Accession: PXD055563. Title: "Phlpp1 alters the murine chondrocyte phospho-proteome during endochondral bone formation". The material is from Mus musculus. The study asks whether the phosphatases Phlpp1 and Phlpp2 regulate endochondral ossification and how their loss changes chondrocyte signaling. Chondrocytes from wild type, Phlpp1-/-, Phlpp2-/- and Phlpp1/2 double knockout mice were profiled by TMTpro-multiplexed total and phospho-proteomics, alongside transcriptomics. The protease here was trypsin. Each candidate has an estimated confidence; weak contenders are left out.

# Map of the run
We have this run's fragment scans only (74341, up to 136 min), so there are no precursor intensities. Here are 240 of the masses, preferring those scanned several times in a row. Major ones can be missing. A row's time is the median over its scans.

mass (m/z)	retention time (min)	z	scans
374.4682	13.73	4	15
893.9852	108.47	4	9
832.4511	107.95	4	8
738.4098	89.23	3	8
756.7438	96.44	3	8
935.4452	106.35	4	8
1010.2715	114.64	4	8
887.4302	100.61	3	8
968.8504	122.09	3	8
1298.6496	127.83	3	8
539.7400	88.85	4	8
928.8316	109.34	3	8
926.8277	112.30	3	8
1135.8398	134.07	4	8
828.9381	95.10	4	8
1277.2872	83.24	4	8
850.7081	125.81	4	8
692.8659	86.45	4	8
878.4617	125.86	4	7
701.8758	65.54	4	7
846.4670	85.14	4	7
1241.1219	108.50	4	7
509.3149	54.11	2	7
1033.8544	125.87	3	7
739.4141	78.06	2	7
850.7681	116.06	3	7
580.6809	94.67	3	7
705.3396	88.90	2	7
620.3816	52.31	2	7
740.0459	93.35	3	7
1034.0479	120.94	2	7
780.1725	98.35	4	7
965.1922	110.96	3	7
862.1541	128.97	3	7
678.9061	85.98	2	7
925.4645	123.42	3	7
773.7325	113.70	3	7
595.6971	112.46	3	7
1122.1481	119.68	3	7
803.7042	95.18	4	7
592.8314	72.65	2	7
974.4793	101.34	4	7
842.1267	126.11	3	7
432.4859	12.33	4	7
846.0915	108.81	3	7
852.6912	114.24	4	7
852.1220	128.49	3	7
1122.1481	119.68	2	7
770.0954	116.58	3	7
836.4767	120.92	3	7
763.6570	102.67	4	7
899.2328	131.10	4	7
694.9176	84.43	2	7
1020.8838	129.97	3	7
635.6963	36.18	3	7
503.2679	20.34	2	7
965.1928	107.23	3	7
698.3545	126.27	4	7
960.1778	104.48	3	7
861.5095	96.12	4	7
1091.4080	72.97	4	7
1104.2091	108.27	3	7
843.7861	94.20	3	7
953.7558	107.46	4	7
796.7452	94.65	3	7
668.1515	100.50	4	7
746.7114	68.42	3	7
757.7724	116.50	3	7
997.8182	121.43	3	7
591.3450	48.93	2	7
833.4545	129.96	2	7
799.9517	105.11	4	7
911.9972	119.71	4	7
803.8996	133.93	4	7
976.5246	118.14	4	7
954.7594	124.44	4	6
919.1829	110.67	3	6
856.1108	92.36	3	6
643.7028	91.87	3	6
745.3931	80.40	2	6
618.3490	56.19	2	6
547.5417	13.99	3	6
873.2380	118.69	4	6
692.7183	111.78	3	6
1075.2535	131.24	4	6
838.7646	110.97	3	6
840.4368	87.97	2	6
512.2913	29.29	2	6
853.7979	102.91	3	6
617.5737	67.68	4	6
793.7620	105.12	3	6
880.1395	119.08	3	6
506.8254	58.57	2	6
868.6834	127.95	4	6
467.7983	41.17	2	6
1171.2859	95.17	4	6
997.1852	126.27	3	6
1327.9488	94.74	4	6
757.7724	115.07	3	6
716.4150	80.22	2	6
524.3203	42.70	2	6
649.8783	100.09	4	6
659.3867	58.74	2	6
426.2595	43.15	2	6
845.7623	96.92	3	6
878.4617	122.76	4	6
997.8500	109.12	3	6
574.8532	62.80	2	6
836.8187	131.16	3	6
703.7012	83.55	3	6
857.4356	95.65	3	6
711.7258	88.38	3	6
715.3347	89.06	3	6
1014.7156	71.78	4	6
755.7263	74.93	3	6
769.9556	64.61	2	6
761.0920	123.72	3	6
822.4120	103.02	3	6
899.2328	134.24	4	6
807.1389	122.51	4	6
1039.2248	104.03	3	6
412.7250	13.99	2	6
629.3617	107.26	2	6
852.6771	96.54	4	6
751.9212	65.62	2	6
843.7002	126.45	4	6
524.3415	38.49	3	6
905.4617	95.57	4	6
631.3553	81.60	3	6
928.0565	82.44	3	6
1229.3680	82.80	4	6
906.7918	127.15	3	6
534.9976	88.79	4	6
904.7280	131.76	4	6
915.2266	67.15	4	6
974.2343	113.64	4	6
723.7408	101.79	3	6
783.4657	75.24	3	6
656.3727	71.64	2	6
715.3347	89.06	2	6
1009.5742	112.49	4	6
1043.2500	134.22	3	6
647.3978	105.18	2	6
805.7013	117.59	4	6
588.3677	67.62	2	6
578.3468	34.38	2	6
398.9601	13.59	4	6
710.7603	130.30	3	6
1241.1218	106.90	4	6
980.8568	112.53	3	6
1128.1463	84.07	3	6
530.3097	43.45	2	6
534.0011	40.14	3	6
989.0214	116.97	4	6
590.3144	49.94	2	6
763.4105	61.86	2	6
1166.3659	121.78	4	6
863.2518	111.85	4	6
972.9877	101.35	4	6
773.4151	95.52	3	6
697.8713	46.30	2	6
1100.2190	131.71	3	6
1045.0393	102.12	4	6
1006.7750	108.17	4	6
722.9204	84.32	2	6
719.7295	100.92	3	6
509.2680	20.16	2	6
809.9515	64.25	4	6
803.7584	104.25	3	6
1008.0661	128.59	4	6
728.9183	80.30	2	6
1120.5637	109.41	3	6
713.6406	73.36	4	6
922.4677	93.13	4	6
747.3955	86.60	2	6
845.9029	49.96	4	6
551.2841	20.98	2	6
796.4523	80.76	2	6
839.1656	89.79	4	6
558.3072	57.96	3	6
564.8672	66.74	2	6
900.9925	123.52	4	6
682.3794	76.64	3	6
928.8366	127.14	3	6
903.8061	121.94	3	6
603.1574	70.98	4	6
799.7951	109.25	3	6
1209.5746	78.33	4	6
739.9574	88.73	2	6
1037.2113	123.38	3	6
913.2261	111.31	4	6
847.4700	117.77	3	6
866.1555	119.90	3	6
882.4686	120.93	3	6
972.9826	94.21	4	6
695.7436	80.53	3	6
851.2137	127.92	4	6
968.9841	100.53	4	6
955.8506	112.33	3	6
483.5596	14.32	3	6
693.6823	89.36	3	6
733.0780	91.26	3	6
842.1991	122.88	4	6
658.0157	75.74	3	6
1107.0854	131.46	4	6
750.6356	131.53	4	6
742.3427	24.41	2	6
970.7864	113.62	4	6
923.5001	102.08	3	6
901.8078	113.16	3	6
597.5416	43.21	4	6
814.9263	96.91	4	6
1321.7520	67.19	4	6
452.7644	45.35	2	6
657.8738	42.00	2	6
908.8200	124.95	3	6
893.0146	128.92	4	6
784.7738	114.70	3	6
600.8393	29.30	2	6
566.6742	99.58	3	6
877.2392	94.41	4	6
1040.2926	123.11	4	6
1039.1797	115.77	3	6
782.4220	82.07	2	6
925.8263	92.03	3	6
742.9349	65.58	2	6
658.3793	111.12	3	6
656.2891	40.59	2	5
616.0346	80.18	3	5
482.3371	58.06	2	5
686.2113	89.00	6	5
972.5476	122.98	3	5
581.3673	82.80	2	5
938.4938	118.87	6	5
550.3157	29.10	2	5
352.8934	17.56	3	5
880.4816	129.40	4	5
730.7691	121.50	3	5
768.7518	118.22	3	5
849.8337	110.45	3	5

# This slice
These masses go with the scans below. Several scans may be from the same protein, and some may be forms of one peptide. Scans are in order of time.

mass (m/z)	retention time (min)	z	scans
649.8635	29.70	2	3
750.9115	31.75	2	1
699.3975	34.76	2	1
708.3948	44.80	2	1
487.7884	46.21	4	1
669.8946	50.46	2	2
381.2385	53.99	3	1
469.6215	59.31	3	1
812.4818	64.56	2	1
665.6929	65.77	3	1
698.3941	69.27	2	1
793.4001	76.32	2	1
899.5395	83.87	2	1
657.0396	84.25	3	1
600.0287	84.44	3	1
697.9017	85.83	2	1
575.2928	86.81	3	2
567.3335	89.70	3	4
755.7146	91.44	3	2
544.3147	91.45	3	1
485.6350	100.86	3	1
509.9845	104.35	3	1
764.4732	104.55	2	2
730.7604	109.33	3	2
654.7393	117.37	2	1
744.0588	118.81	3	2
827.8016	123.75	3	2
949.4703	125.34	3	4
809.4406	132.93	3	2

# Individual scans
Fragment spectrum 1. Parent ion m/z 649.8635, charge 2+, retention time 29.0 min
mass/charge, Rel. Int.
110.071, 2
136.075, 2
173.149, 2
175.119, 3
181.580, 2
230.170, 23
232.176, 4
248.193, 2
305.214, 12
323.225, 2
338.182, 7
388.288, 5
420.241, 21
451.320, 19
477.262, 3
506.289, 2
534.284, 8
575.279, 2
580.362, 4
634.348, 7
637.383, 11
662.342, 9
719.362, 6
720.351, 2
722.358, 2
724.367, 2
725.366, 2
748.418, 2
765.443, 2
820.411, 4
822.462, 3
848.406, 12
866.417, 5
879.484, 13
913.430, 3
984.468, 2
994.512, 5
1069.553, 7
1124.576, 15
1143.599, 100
Explained peaks:
ion	m/z
y1	451.320
y2	580.362
y3	637.383
y4	765.443
y5	822.462
y6	879.484
b1	420.241
b2	477.262
b3	534.284
b4	662.342
b5	719.362
b6	848.406
y4-NH3	748.418
a3	506.289
a4	634.348
a6	820.411
tag ion	305.214
Call: [TMTpro]-N[Deamidated]GGQGEK[TMTpro]
Probability: 99%
Also possible: n/a
Protein: Collagen, type IX, alpha 3 (Col9a3, A2ACT7)

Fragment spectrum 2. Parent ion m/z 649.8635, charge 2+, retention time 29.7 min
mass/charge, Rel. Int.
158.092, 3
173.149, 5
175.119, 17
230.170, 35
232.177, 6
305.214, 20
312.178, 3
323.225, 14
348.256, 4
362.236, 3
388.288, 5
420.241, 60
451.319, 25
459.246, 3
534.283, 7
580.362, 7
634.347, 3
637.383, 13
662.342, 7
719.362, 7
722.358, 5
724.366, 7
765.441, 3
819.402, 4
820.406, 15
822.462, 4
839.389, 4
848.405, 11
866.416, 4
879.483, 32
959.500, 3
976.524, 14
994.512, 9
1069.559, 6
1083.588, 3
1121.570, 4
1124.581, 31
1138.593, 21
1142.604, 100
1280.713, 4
Same precursor as scan 1. Shared peaks include scan 1's b5, b6, y1, y2, y3, y4, y5 and y6.
Explained peaks:
ion	m/z
y1	451.319
y2	580.362
y3	637.383
y4	765.441
y5	822.462
y6	879.483
b1	420.241
b3	534.283
b4	662.342
b5	719.362
b6	848.405
b2-H2O	459.246
a4	634.347
a6	820.406
tag ion	305.214
Call: [TMTpro]-N[Deamidated]GGQGEK[TMTpro]
Probability: 99%
Also possible: n/a
Protein: Collagen, type IX, alpha 3 (Col9a3, A2ACT7)

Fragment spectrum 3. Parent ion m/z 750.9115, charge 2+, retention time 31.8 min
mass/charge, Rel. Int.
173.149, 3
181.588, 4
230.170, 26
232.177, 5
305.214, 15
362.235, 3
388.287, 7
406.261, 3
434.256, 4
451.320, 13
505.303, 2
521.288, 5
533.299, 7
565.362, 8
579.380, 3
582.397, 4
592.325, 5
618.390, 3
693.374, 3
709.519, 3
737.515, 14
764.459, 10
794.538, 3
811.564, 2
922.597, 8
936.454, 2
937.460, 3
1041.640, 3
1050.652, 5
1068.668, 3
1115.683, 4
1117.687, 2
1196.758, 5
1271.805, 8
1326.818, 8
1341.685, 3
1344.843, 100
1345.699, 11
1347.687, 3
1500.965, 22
Explained peaks:
ion	m/z
y1	451.320
y2	565.362
b1	434.256
b2	521.288
b3	592.325
b4	693.374
b6	936.454
a1	406.261
tag ion	305.214
Call: [TMTpro]-ESATQDNK[TMTpro]
Probability: 90%
Also possible: n/a
Protein: E3 SUMO-protein ligase RanBP2 (Ranbp2, Q9ERU9)

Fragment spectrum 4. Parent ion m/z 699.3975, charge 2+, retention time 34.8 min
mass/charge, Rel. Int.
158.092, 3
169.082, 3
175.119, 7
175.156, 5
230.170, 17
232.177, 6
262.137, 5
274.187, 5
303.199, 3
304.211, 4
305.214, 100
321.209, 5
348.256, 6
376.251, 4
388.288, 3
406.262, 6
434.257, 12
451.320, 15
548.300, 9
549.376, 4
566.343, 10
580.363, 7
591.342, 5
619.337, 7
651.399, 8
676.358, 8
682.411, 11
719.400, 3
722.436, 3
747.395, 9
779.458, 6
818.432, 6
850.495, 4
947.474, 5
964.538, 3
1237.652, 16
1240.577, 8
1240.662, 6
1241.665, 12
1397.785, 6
Explained peaks:
ion	m/z
y1	451.320
y2	580.363
y3	651.399
y4	722.436
y5	779.458
y6	850.495
y7	964.538
b1	434.257
b2	548.300
b3	619.337
b4	676.358
b5	747.395
b6	818.432
b7	947.474
a1	406.262
a3	591.342
a5	719.400
prec	1397.785
tag ion	305.214
Call: [TMTpro]-ENAGAAEK[TMTpro]
Probability: 99%
Also possible: n/a
Protein: Insulin-like growth factor 2 mRNA-binding protein 1 (Igf2bp1, O88477)

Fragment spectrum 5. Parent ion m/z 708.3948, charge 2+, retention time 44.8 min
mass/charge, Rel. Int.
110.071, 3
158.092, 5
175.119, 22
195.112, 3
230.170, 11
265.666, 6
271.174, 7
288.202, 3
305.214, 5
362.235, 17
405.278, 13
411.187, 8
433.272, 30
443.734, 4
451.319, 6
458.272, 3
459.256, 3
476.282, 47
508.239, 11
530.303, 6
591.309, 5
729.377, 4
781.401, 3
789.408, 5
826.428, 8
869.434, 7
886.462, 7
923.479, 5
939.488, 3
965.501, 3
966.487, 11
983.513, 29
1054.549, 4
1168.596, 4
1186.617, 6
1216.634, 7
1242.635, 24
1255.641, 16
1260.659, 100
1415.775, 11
Explained peaks:
ion	m/z
y1	175.119
y2	288.202
y4	476.282
y5	591.309
y7	789.408
y8	886.462
y8 2+	443.734
y9	983.513
y10	1054.549
b1	362.235
b2	433.272
y1-NH3	158.092
y2-NH3	271.174
y4-H2O	458.272
y4-NH3	459.256
y8-NH3	869.434
y9-H2O	965.501
y9-NH3	966.487
a2	405.278
prec	1415.775
internal-PP	195.112
internal-PPTD	411.187
internal-PPPTD	508.239
tag ion	305.214
Call: [TMTpro]-GAPPPTDSTLR
Probability: 99%
Also possible: n/a
Protein: PDZ and LIM domain protein 7 (Pdlim7, Q3TJD7)

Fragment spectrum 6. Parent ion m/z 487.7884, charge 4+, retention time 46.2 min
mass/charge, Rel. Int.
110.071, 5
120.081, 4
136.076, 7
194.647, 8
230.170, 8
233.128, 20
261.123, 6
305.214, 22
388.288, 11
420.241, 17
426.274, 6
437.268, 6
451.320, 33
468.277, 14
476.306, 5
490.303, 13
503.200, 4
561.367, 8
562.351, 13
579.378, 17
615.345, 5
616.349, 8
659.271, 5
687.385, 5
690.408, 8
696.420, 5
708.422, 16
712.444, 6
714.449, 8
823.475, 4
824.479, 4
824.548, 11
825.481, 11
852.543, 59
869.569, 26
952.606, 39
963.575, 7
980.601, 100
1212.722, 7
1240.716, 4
Explained peaks:
ion	m/z
y1	451.320
y2	579.378
y3	708.422
b1	420.241
b2	852.543
b3	980.601
b5	1240.716
y2-H2O	561.367
y2-NH3	562.351
y3-H2O	690.408
b3-NH3	963.575
a2	824.548
a3	952.606
a5	1212.722
internal-PY-CO	233.128
internal-PY	261.123
Imm-Y	136.076
tag ion	305.214
Call: [TMTpro]-DK[TMTpro]QPYEQK[TMTpro]
Probability: 99%
Also possible: n/a
Protein: High mobility group protein B2 (Hmgb2, P30681)

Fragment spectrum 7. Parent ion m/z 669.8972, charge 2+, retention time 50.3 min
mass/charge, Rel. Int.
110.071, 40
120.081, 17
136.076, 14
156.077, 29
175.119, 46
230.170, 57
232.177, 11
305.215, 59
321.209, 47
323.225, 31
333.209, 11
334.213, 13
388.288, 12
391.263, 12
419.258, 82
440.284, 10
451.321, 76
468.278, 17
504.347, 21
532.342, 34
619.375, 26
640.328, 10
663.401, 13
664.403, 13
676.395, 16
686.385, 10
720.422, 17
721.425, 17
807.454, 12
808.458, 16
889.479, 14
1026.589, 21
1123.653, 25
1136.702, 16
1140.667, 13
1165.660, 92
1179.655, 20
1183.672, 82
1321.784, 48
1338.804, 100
Explained peaks:
ion	m/z
y1	451.321
y3	663.401
y4	720.422
y5	807.454
b1	419.258
b2	532.342
b3	619.375
b4	676.395
a1	391.263
a2	504.347
tag ion	305.215
Call: [TMTpro]-NLSGPDK[TMTpro]
Probability: 99%
Also possible: n/a
Protein: Vasorin (Vasn, Q9CZT5)

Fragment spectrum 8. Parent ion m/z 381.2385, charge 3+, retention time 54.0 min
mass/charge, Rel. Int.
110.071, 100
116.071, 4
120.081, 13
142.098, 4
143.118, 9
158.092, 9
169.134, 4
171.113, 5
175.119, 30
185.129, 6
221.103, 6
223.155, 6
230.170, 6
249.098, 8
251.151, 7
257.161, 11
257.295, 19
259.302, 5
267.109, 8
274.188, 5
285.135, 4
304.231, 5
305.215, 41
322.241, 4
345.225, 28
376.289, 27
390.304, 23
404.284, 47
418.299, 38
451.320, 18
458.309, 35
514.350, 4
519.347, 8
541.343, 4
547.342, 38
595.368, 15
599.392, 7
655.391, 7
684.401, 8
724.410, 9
Explained peaks:
ion	m/z
y1	175.119
y2	274.188
y3	345.225
y4	458.309
y5	595.368
y6	724.410
b1	418.299
b2	547.342
b3	684.401
y1-NH3	158.092
y2-NH3	257.161
a1	390.304
a2	519.347
internal-AV-CO	143.118
internal-AV	171.113
internal-LA	185.129
internal-HL-CO	223.155
internal-EH-H2O	249.098
internal-HL	251.151
internal-EH	267.109
Imm-H	110.071
tag ion	305.215
Call: [TMTpro]-IEHLAVR
Probability: 95%
Also possible: n/a
Protein: E3 SUMO-protein ligase RanBP2 (Ranbp2, Q9ERU9) (or a close relative)

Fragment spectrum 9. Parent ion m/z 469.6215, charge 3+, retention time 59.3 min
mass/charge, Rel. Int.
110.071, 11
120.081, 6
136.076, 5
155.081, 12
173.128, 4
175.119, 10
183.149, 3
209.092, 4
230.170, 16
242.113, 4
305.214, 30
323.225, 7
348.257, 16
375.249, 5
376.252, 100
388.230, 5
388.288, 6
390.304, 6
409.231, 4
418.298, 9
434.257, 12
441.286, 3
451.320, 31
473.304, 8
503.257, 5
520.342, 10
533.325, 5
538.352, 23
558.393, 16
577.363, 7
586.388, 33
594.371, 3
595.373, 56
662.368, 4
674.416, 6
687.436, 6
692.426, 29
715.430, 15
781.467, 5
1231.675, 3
Explained peaks:
ion	m/z
y1	451.320
y2	538.352
y3	595.373
y4	692.426
b1	376.252
b2	473.304
b3	586.388
b4	715.430
y2-H2O	520.342
y3-H2O	577.363
y4-H2O	674.416
a1	348.257
a3	558.393
a4	687.436
internal-PG	155.081
internal-PGS	242.113
tag ion	305.214
Call: [TMTpro]-APLEPGSK[TMTpro]
Probability: 99%
Also possible: n/a
Protein: Vasorin (Vasn, Q9CZT5)

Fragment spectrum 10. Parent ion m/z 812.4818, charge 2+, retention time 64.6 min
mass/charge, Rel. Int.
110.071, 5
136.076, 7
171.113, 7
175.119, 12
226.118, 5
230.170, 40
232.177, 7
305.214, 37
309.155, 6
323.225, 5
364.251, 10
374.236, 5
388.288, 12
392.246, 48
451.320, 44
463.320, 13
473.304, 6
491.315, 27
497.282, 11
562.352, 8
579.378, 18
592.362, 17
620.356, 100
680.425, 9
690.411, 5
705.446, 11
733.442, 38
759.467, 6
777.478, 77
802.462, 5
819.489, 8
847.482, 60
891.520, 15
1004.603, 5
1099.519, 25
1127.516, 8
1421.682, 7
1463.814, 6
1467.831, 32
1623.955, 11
Explained peaks:
ion	m/z
y1	451.320
y2	579.378
y3	680.425
y4	777.478
y5	891.520
y6	1004.603
b1	392.246
b2	491.315
b3	620.356
b4	733.442
b5	847.482
y2-NH3	562.352
y4-H2O	759.467
b2-H2O	473.304
a1	364.251
a2	463.320
a3	592.362
a4	705.446
a5	819.489
prec	1623.955
tag ion	305.214
Call: [TMTpro]-SVELNPTQK[TMTpro]
Probability: 99%
Also possible: n/a
Protein: E3 SUMO-protein ligase RanBP2 (Ranbp2, Q9ERU9)

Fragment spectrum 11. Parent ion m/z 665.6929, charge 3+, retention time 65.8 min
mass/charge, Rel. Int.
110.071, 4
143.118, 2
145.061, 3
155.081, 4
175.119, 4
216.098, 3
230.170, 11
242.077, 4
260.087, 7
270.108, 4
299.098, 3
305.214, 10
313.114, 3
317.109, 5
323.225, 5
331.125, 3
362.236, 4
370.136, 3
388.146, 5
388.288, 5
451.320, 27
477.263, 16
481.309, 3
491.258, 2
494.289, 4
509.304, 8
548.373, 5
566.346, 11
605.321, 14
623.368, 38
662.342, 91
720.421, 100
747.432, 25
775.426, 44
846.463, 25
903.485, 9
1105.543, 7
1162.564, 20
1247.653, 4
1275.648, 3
Explained peaks:
ion	m/z
y1	451.320
y2	566.346
y3	623.368
y4	720.421
b1	362.236
b2	477.263
b3	605.321
b4	662.342
b5	775.426
b6	846.463
b7	903.485
b9	1105.543
b10	1162.564
b11	1275.648
a5	747.432
a11	1247.653
internal-GS	145.061
internal-PG	155.081
internal-AGS	216.098
internal-GSD-H2O	242.077
internal-GSD	260.087
internal-PGD	270.108
internal-GSDG	317.109
internal-AGSD	331.125
tag ion	305.214
Call: [TMTpro]-GDQGIAGSDGLPGDK[TMTpro]
Probability: 99%
Also possible: n/a
Protein: Collagen, type IX, alpha 3 (Col9a3, A2ACT7)

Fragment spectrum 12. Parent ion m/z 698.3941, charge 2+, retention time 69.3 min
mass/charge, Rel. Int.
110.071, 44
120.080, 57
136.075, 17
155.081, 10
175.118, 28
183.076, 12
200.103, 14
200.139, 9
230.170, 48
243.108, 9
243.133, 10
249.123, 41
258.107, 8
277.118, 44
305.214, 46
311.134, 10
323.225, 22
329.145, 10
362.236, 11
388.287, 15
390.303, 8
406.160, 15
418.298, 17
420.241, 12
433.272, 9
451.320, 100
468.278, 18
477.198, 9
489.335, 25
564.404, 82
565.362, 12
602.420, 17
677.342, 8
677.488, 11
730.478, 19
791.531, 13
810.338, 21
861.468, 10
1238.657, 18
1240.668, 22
Explained peaks:
ion	m/z
y1	451.320
y2	564.404
y3	677.488
y4	791.531
b2	277.118
b3	406.160
b4	477.198
a2	249.123
internal-AQ	200.103
internal-QN	243.108
internal-EAQ-H2O	311.134
internal-EAQ	329.145
Imm-F	120.080
tag ion	305.214
Call: FEEAQNILK[TMTpro]
Probability: 99%
Also possible: n/a
Protein: E3 SUMO-protein ligase RanBP2 (Ranbp2, Q9ERU9)

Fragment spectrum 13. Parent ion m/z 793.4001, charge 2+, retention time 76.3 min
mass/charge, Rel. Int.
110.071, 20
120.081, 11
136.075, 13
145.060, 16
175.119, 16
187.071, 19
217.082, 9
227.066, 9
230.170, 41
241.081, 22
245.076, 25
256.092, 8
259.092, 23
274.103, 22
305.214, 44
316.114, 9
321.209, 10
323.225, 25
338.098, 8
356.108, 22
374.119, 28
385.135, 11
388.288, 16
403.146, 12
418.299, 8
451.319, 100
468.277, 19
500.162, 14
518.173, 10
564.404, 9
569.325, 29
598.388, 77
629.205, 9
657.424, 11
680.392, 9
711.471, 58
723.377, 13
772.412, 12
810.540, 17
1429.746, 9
Explained peaks:
ion	m/z
y1	451.319
y2	598.388
y3	711.471
y4	810.540
b2	145.060
b3	274.103
b4	403.146
b5	518.173
b3-H2O	256.092
b4-H2O	385.135
b5-H2O	500.162
b6-H2O	629.205
internal-GE	187.071
internal-ED-CO	217.082
internal-ED-H2O	227.066
internal-EE-H2O	241.081
internal-ED	245.076
internal-EE	259.092
internal-GEE	316.114
internal-EED-H2O	356.108
internal-EED	374.119
Imm-F	120.081
tag ion	305.214
Call: SGEEDEEVLFK[TMTpro]
Probability: 99%
Also possible: n/a
Protein: E3 SUMO-protein ligase RanBP2 (Ranbp2, Q9ERU9)

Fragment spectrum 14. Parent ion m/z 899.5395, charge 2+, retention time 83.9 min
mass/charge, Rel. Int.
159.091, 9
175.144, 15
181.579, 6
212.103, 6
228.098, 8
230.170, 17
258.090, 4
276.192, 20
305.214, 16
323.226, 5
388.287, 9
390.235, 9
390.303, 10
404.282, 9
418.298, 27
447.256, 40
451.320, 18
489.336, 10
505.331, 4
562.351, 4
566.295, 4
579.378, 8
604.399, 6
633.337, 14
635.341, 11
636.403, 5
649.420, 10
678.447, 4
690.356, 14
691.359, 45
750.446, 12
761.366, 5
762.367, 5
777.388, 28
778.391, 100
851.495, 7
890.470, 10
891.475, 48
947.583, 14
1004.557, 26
Explained peaks:
ion	m/z
y1	451.320
y2	579.378
y3	678.447
y6	947.583
b1	418.298
b2	489.336
b3	636.403
b4	750.446
b5	851.495
y2-NH3	562.351
a1	390.303
tag ion	305.214
Call: [TMTpro]-IAFNTPTAVQK[TMTpro]
Probability: 99%
Also possible: n/a
Protein: Integral membrane protein 2A (Itm2a, Q61500)

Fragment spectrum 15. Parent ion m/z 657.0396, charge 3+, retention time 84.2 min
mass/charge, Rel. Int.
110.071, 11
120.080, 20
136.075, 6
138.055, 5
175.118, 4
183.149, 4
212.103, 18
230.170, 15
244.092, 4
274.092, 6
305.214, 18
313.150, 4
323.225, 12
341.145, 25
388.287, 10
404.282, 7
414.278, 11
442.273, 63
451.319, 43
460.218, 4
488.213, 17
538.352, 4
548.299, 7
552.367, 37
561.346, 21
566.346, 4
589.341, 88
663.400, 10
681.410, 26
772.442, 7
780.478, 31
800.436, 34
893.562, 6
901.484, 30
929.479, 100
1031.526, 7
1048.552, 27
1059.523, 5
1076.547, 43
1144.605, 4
Explained peaks:
ion	m/z
y1	451.319
y2	552.367
y3	681.410
y4	780.478
y5	893.562
b1	442.273
b2	589.341
b4	800.436
b5	929.479
b6	1076.547
y3-H2O	663.400
b6-NH3	1059.523
a1	414.278
a2	561.346
a4	772.442
a5	901.484
a6	1048.552
internal-PN	212.103
internal-NE	244.092
internal-PNE	341.145
internal-FPNE	488.213
Imm-H	110.071
Imm-F	120.080
tag ion	305.214
Call: [TMTpro]-HFPNEFIVETK[TMTpro]
Probability: 99%
Also possible: n/a
Protein: Integral membrane protein 2A (Itm2a, Q61500)

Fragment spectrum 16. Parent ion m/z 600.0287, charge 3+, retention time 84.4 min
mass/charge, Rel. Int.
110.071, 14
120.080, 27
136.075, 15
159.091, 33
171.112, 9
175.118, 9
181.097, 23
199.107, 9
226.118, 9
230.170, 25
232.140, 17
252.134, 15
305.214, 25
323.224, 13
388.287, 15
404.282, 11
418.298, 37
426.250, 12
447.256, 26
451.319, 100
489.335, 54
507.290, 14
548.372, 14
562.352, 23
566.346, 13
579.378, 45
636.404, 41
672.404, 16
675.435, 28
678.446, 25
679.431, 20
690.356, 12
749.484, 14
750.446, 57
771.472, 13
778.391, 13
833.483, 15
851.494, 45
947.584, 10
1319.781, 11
Same neutral mass as scan 14, in a different charge state. The peaks in common include scan 14's b2, b3, b4, b5, y1, y2, y3 and y6.
Explained peaks:
ion	m/z
y1	451.319
y2	579.378
y3	678.446
y4	749.484
y6	947.584
b1	418.298
b2	489.335
b3	636.404
b4	750.446
b5	851.494
y2-NH3	562.352
b5-H2O	833.483
internal-AV	171.112
internal-TP-H2O	181.097
internal-TP	199.107
Imm-F	120.080
tag ion	305.214
Call: [TMTpro]-IAFNTPTAVQK[TMTpro]
Probability: 99%
Also possible: n/a
Protein: Integral membrane protein 2A (Itm2a, Q61500)

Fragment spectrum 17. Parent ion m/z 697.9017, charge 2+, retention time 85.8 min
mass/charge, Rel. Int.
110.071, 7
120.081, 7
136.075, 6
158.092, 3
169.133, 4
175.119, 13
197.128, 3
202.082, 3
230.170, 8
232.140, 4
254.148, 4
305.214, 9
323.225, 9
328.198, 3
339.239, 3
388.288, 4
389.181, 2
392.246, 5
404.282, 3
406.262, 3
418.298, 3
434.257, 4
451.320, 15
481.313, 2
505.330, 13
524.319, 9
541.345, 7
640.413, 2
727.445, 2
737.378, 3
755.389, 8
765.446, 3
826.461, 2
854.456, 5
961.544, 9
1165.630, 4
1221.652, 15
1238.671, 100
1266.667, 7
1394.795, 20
Explained peaks:
ion	m/z
y1	175.119
y5	541.345
y6	640.413
y7	727.445
y9	961.544
b1	434.257
b4	755.389
b5	854.456
y1-NH3	158.092
y3-NH3	328.198
y5-NH3	524.319
b4-H2O	737.378
a1	406.262
a5	826.461
prec	1394.795
internal-PVG	254.148
Imm-F	120.081
tag ion	305.214
Call: [TMTpro]-ESFSVPVGLR
Probability: 99%
Also possible: n/a
Protein: 5'-3' exoribonuclease 1 (Xrn1, P97789)

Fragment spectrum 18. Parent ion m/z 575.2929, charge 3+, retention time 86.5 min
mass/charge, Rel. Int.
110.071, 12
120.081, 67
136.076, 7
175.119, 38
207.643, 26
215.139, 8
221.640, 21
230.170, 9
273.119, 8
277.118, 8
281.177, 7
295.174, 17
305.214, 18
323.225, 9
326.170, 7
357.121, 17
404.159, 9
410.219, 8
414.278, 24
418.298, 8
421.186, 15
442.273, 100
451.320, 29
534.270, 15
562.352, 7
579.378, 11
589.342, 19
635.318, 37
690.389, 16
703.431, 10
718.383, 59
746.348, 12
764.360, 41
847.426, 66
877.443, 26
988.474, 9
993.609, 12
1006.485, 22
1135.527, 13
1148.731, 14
Explained peaks:
ion	m/z
y1	175.119
y3	421.186
y4	534.270
y5	635.318
y6	764.360
y7	877.443
y8	1006.485
y9	1135.527
b1	442.273
b1 2+	221.640
b2	589.342
b2 2+	295.174
b3	718.383
b4	847.426
y2-NH3	273.119
y3-NH3	404.159
y6-H2O	746.348
y8-H2O	988.474
a1	414.278
a3	690.389
internal-TI	215.139
internal-FE	277.118
Imm-H	110.071
Imm-F	120.081
tag ion	305.214
Call: [TMTpro]-HFEELETIMDR
Probability: 99%
Also possible: n/a
Protein: SWI/SNF complex subunit SMARCC1 (Smarcc1, P97496) (or a close relative)

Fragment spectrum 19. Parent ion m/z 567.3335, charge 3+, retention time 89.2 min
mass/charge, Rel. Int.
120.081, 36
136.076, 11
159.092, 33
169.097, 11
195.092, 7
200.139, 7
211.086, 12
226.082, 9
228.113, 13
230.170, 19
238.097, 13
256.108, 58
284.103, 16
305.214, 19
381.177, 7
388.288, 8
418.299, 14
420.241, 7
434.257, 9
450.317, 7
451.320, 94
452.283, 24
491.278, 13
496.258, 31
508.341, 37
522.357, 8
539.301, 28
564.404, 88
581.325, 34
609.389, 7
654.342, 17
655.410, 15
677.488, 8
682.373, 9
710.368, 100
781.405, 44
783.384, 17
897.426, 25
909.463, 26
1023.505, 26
Against scan 12, this peptide measures about 304.21 Da heavier. Shared peaks include that scan's y1, y2 and y3. Shifted by that mass: that scan's b2 to 581.325, b3 to 710.368, b4 to 781.405.
Explained peaks:
ion	m/z
y1	451.320
y2	564.404
y3	677.488
b1	452.283
b2	581.325
b3	710.368
b4	781.405
b5	909.463
b6	1023.505
a3	682.373
Imm-F	120.081
tag ion	305.214
Call: [TMTpro]-FEEAQNILK[TMTpro]
Probability: 99%
Also possible: n/a
Protein: E3 SUMO-protein ligase RanBP2 (Ranbp2, Q9ERU9)

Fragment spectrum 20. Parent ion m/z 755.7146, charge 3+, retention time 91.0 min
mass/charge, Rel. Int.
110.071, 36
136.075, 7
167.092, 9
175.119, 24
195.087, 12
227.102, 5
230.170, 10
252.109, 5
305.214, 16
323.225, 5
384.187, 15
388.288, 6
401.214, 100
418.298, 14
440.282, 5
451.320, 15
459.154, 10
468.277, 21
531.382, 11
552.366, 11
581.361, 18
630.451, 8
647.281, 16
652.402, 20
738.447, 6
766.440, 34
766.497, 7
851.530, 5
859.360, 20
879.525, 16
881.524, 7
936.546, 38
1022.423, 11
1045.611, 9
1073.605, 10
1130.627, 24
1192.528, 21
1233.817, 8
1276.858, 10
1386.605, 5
Explained peaks:
ion	m/z
y1	175.119
y3	401.214
y5	647.281
y7	859.360
y8	1022.423
y10	1192.528
y12	1386.605
b1	468.277
b2	581.361
b3	652.402
b4	766.440
b5	879.525
b6	936.546
b7	1073.605
b8	1130.627
y3-NH3	384.187
a1	440.282
a4	738.447
a5	851.530
a7	1045.611
internal-GH-CO	167.092
internal-GH	195.087
internal-PE	227.102
internal-GHG	252.109
internal-PDMD	459.154
Imm-H	110.071
Imm-Y	136.075
tag ion	305.214
Call: [TMTpro]-YIANLGHGLYPDMDPER
Probability: 99%
Also possible: n/a
Protein: Uroporphyrinogen decarboxylase (Urod, P70697)

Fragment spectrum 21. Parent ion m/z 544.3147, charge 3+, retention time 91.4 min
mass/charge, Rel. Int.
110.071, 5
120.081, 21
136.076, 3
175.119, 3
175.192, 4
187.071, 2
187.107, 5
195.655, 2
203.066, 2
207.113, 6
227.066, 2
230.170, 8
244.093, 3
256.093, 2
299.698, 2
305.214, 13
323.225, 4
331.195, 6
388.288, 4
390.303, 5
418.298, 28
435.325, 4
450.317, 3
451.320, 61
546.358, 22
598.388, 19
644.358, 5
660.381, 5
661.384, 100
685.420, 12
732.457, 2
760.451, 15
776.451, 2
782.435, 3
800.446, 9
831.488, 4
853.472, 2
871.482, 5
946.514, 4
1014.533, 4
Explained peaks:
ion	m/z
y1	451.320
y2	598.388
y2 2+	299.698
y3	685.420
y4	800.446
y5	871.482
b1	418.298
b2	546.358
b3	661.384
b4	760.451
b5	831.488
b6	946.514
y4-H2O	782.435
y5-H2O	853.472
b3-NH3	644.358
a1	390.303
a4	732.457
internal-AD	187.071
internal-DS	203.066
internal-QD	244.093
Imm-F	120.081
tag ion	305.214
Call: [TMTpro]-LQDVADSFK[TMTpro]
Probability: 99%
Also possible: n/a
Protein: E3 SUMO-protein ligase RanBP2 (Ranbp2, Q9ERU9)

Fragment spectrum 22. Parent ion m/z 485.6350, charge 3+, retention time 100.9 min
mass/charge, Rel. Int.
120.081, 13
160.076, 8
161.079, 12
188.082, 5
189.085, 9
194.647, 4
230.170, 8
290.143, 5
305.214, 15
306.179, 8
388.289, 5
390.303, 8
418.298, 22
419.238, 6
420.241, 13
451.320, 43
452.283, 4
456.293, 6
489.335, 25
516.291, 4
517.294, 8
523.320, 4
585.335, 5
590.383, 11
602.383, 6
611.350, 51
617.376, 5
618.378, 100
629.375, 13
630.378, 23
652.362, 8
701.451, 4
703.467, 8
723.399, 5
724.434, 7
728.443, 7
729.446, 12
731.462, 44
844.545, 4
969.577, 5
Explained peaks:
ion	m/z
y1	451.320
y2	611.350
y2 2+	306.179
y3	724.434
b1	418.298
b2	489.335
b3	618.378
b4	731.462
b5	844.545
a1	390.303
a3	590.383
a4	703.467
tag ion	305.214
Call: [TMTpro]-IAELLC[Carbamidomethyl]K[TMTpro]
Probability: 99%
Also possible: n/a
Protein: E3 SUMO-protein ligase RanBP2 (Ranbp2, Q9ERU9)

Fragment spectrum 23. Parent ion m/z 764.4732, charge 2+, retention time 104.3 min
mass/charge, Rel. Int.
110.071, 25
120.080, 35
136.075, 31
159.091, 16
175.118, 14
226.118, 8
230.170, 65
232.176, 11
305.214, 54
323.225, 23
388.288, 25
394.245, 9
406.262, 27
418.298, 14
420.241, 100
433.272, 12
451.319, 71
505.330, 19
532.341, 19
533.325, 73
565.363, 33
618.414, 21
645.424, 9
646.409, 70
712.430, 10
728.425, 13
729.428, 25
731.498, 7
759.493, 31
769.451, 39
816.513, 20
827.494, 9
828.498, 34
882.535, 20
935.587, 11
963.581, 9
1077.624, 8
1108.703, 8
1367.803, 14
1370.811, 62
Explained peaks:
ion	m/z
y1	451.319
y2	565.363
y3	712.430
y4	769.451
y5	882.535
y7	1108.703
b1	420.241
b2	533.325
b3	646.409
b4	759.493
b5	816.513
b6	963.581
b7	1077.624
a2	505.330
a3	618.414
a4	731.498
a6	935.587
Imm-F	120.080
tag ion	305.214
Call: [TMTpro]-DLLLGFNK[TMTpro]
Probability: 99%
Also possible: n/a
Protein: Integral membrane protein 2A (Itm2a, Q61500)

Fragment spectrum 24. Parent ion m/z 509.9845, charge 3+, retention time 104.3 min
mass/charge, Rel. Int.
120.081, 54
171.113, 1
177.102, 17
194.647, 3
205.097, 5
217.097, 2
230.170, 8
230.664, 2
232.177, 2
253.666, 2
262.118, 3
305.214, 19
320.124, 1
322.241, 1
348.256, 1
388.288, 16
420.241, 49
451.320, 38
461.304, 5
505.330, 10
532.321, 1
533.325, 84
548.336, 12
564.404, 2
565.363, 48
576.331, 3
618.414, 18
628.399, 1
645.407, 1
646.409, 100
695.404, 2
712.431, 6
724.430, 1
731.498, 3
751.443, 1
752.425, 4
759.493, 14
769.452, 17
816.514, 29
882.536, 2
The same neutral mass as scan 23, at another charge and at about the same time. Recurring here: that scan's b3, b4, b5, y1, y2, y3, y4 and y5.
Explained peaks:
ion	m/z
y1	451.320
y2	565.363
y3	712.431
y4	769.452
y5	882.536
b1	420.241
b2	533.325
b3	646.409
b4	759.493
b5	816.514
y2-NH3	548.336
y3-NH3	695.404
y4-H2O	751.443
y4-NH3	752.425
b3-H2O	628.399
a2	505.330
a3	618.414
a4	731.498
internal-LG	171.113
internal-GF-CO	177.102
internal-GF	205.097
internal-FN	262.118
Imm-F	120.081
tag ion	305.214
Call: [TMTpro]-DLLLGFNK[TMTpro]
Probability: 99%
Also possible: n/a
Protein: Integral membrane protein 2A (Itm2a, Q61500)

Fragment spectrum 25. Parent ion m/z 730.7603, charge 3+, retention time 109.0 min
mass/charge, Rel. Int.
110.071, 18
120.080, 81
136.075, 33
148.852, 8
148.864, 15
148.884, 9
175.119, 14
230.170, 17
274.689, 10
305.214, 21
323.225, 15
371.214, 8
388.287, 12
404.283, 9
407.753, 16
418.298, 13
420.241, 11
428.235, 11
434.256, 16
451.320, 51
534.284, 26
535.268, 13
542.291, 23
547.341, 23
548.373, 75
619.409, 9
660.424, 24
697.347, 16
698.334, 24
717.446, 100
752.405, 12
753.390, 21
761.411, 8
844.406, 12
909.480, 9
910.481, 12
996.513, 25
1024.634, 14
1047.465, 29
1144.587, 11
Explained peaks:
ion	m/z
y1	451.320
y2	548.373
y2 2+	274.689
y3	619.409
y7 2+	534.284
b1	434.256
b2	547.341
b3	660.424
b4	717.446
b7	1024.634
Imm-F	120.080
tag ion	305.214
Call: [TMTpro]-ELLGPPLVEN[Deamidated]GFAPK[TMTpro]
Probability: 90%
Also possible: n/a
Protein: E3 SUMO-protein ligase RanBP2 (Ranbp2, Q9ERU9)

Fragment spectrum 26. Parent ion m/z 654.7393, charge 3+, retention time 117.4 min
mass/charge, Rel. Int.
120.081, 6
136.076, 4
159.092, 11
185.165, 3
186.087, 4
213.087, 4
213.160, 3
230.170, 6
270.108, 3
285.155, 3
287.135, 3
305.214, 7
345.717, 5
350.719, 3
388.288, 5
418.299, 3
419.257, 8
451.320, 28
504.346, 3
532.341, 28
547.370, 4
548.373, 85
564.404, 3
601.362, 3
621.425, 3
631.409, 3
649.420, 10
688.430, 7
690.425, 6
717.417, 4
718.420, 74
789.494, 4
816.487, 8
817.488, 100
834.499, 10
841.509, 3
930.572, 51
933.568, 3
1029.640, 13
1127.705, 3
Explained peaks:
ion	m/z
y1	451.320
y2	548.373
y3	649.420
y5	834.499
y6	933.568
b1	419.257
b2	532.341
b3	718.420
b4	817.488
b5	930.572
b6	1029.640
y3-H2O	631.409
y5-H2O	816.487
y8-H2O	1127.705
a2	504.346
a3	690.425
a4	789.494
internal-VL-CO	185.165
internal-GQ	186.087
internal-VL	213.160
internal-VGQ	285.155
internal-GQT	287.135
Imm-W	159.092
tag ion	305.214
Call: [TMTpro]-NLWVLVVGQTPK[TMTpro]
Probability: 99%
Also possible: n/a
Protein: Carboxypeptidase M (Cpm, Q80V42)

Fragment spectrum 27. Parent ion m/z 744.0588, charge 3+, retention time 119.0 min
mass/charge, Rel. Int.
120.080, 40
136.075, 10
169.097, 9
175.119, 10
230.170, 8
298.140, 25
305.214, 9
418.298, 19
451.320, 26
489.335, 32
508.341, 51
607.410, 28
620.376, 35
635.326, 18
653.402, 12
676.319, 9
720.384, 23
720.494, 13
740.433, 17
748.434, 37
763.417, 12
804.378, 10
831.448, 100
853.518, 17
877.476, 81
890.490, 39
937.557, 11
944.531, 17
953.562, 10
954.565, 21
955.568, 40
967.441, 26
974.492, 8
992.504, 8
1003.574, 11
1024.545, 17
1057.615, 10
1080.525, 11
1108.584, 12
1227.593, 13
Explained peaks:
ion	m/z
y1	175.119
y5	676.319
y6	804.378
y7	967.441
y8	1080.525
y9	1227.593
b4	720.384
b6	890.490
b7	1003.574
Imm-F	120.080
Imm-Y	136.075
tag ion	305.214
Call: [TMTpro]-DVSNLGIFIYQLC[Carbamidomethyl]NNR
Probability: 99%
Also possible: n/a
Protein: Integral membrane protein 2A (Itm2a, Q61500)

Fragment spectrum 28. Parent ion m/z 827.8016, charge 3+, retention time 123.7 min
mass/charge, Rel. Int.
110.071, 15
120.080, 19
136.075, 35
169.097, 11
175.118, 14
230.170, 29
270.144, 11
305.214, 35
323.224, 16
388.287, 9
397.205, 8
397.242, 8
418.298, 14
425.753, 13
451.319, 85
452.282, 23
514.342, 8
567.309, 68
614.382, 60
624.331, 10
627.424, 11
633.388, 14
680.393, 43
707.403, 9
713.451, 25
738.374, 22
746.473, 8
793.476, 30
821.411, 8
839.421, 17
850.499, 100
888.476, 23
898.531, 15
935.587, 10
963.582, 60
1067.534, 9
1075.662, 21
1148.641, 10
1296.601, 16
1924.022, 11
Explained peaks:
ion	m/z
y1	451.319
y2	614.382
y3	713.451
y5	898.531
b1	452.282
b2	567.309
b3	680.393
b4	793.476
b5	850.499
b6	963.582
a6	935.587
Imm-F	120.080
Imm-Y	136.075
tag ion	305.214
Call: [TMTpro]-FDIIGIIGEGTYGQVYK[TMTpro]
Probability: 99%
Also possible: n/a
Protein: Cyclin-dependent kinase 13 (Cdk13, Q69ZA1) (or a close relative)

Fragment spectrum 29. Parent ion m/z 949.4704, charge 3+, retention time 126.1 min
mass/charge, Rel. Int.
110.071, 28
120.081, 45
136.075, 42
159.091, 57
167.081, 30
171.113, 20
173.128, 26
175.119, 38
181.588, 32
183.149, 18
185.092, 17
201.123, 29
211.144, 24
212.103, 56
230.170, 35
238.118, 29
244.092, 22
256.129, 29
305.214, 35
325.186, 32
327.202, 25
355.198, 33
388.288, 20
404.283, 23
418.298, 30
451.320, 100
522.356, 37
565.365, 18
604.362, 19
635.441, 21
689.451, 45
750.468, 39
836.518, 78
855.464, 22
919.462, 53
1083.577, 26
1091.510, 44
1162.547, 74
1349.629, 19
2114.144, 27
Explained peaks: nothing assigned
Call: unidentified

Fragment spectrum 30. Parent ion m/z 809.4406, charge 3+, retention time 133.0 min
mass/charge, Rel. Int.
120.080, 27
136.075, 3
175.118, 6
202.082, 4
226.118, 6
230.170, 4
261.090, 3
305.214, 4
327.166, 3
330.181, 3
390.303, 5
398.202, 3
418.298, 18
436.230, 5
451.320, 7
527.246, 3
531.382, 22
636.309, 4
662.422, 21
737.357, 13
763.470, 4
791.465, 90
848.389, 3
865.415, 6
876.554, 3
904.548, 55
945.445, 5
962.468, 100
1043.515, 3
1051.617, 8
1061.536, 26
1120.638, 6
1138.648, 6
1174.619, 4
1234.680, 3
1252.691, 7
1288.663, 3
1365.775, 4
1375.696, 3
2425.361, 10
Explained peaks:
ion	m/z
y1	175.118
y3	436.230
y5	636.309
y6	737.357
y7	865.415
y8	962.468
y9	1061.536
y10	1174.619
y11	1288.663
y12	1375.696
b1	418.298
b2	531.382
b3	662.422
b4	791.465
b5	904.548
b6	1051.617
b7	1138.648
b8	1252.691
b9	1365.775
y7-NH3	848.389
y8-NH3	945.445
b7-H2O	1120.638
b8-H2O	1234.680
a1	390.303
a4	763.470
a5	876.554
internal-SN	202.082
internal-PQ	226.118
internal-ME	261.090
internal-PQT	327.166
internal-PQTA	398.202
internal-PQTAE	527.246
Imm-F	120.080
tag ion	305.214
Call: [TMTpro]-IIMELFSNIVPQTAENFR
Probability: 99%
Also possible: n/a
Protein: E3 SUMO-protein ligase RanBP2 (Ranbp2, Q9ERU9)

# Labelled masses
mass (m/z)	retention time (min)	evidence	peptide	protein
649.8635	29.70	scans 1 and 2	[TMTpro]-N[Deamidated]GGQGEK[TMTpro]	Col9a3
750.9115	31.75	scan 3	[TMTpro]-ESATQDNK[TMTpro]	Ranbp2
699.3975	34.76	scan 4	[TMTpro]-ENAGAAEK[TMTpro]	Igf2bp1
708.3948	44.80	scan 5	[TMTpro]-GAPPPTDSTLR	Pdlim7
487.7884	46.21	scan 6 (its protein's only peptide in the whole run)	[TMTpro]-DK[TMTpro]QPYEQK[TMTpro]	Hmgb2 (rests on one peptide)
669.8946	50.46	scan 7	[TMTpro]-NLSGPDK[TMTpro]	Vasn
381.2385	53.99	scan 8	[TMTpro]-IEHLAVR	Ranbp2 (or a close relative)
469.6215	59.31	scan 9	[TMTpro]-APLEPGSK[TMTpro]	Vasn
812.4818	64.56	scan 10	[TMTpro]-SVELNPTQK[TMTpro]	Ranbp2
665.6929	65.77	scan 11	[TMTpro]-GDQGIAGSDGLPGDK[TMTpro]	Col9a3
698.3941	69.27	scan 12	FEEAQNILK[TMTpro]	Ranbp2
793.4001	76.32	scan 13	SGEEDEEVLFK[TMTpro]	Ranbp2
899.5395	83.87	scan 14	[TMTpro]-IAFNTPTAVQK[TMTpro]	Itm2a
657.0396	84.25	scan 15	[TMTpro]-HFPNEFIVETK[TMTpro]	Itm2a
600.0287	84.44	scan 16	[TMTpro]-IAFNTPTAVQK[TMTpro]	Itm2a
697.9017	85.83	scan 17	[TMTpro]-ESFSVPVGLR	Xrn1
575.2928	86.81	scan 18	[TMTpro]-HFEELETIMDR	Smarcc1 (or a close relative)
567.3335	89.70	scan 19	[TMTpro]-FEEAQNILK[TMTpro]	Ranbp2
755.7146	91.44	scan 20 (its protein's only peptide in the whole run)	[TMTpro]-YIANLGHGLYPDMDPER	Urod (rests on one peptide)
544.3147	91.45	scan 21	[TMTpro]-LQDVADSFK[TMTpro]	Ranbp2
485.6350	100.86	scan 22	[TMTpro]-IAELLC[Carbamidomethyl]K[TMTpro]	Ranbp2
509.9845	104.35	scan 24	[TMTpro]-DLLLGFNK[TMTpro]	Itm2a
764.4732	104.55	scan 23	[TMTpro]-DLLLGFNK[TMTpro]	Itm2a
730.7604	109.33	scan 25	[TMTpro]-ELLGPPLVEN[Deamidated]GFAPK[TMTpro]	Ranbp2
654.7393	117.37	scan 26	[TMTpro]-NLWVLVVGQTPK[TMTpro]	Cpm
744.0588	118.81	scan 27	[TMTpro]-DVSNLGIFIYQLC[Carbamidomethyl]NNR	Itm2a
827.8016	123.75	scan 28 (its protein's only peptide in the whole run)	[TMTpro]-FDIIGIIGEGTYGQVYK[TMTpro]	Cdk13 (or a close relative) (rests on one peptide)
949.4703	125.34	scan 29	unlabelled	-
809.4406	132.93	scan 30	[TMTpro]-IIMELFSNIVPQTAENFR	Ranbp2

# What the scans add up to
- Scans 1, 2 and 11: 2 peptides of Collagen, type IX, alpha 3 (Col9a3, A2ACT7). These scans cover residues 320-326 and 435-449 of its 680 residues.
- Scans 3, 8, 10, 12, 13, 19, 21, 22, 25 and 30: 9 peptides of E3 SUMO-protein ligase RanBP2 (Ranbp2, Q9ERU9). These scans cover residues 86-94, 100-106, 1292-1300, 1319-1326, 1379-1393, 2253-2259, 2262-2270, 2754-2764 and 2909-2926 of its 3053 residues. 1 of the peptides could also come from a close relative.
- Scans 7 and 9: 2 peptides of Vasorin (Vasn, Q9CZT5). These scans cover residues 501-507 and 629-636 of its 673 residues.
- Scans 14, 15, 16, 23, 24 and 27: 4 peptides of Integral membrane protein 2A (Itm2a, Q61500). These scans cover residues 4-14, 207-222, 231-238 and 249-259 of its 263 residues.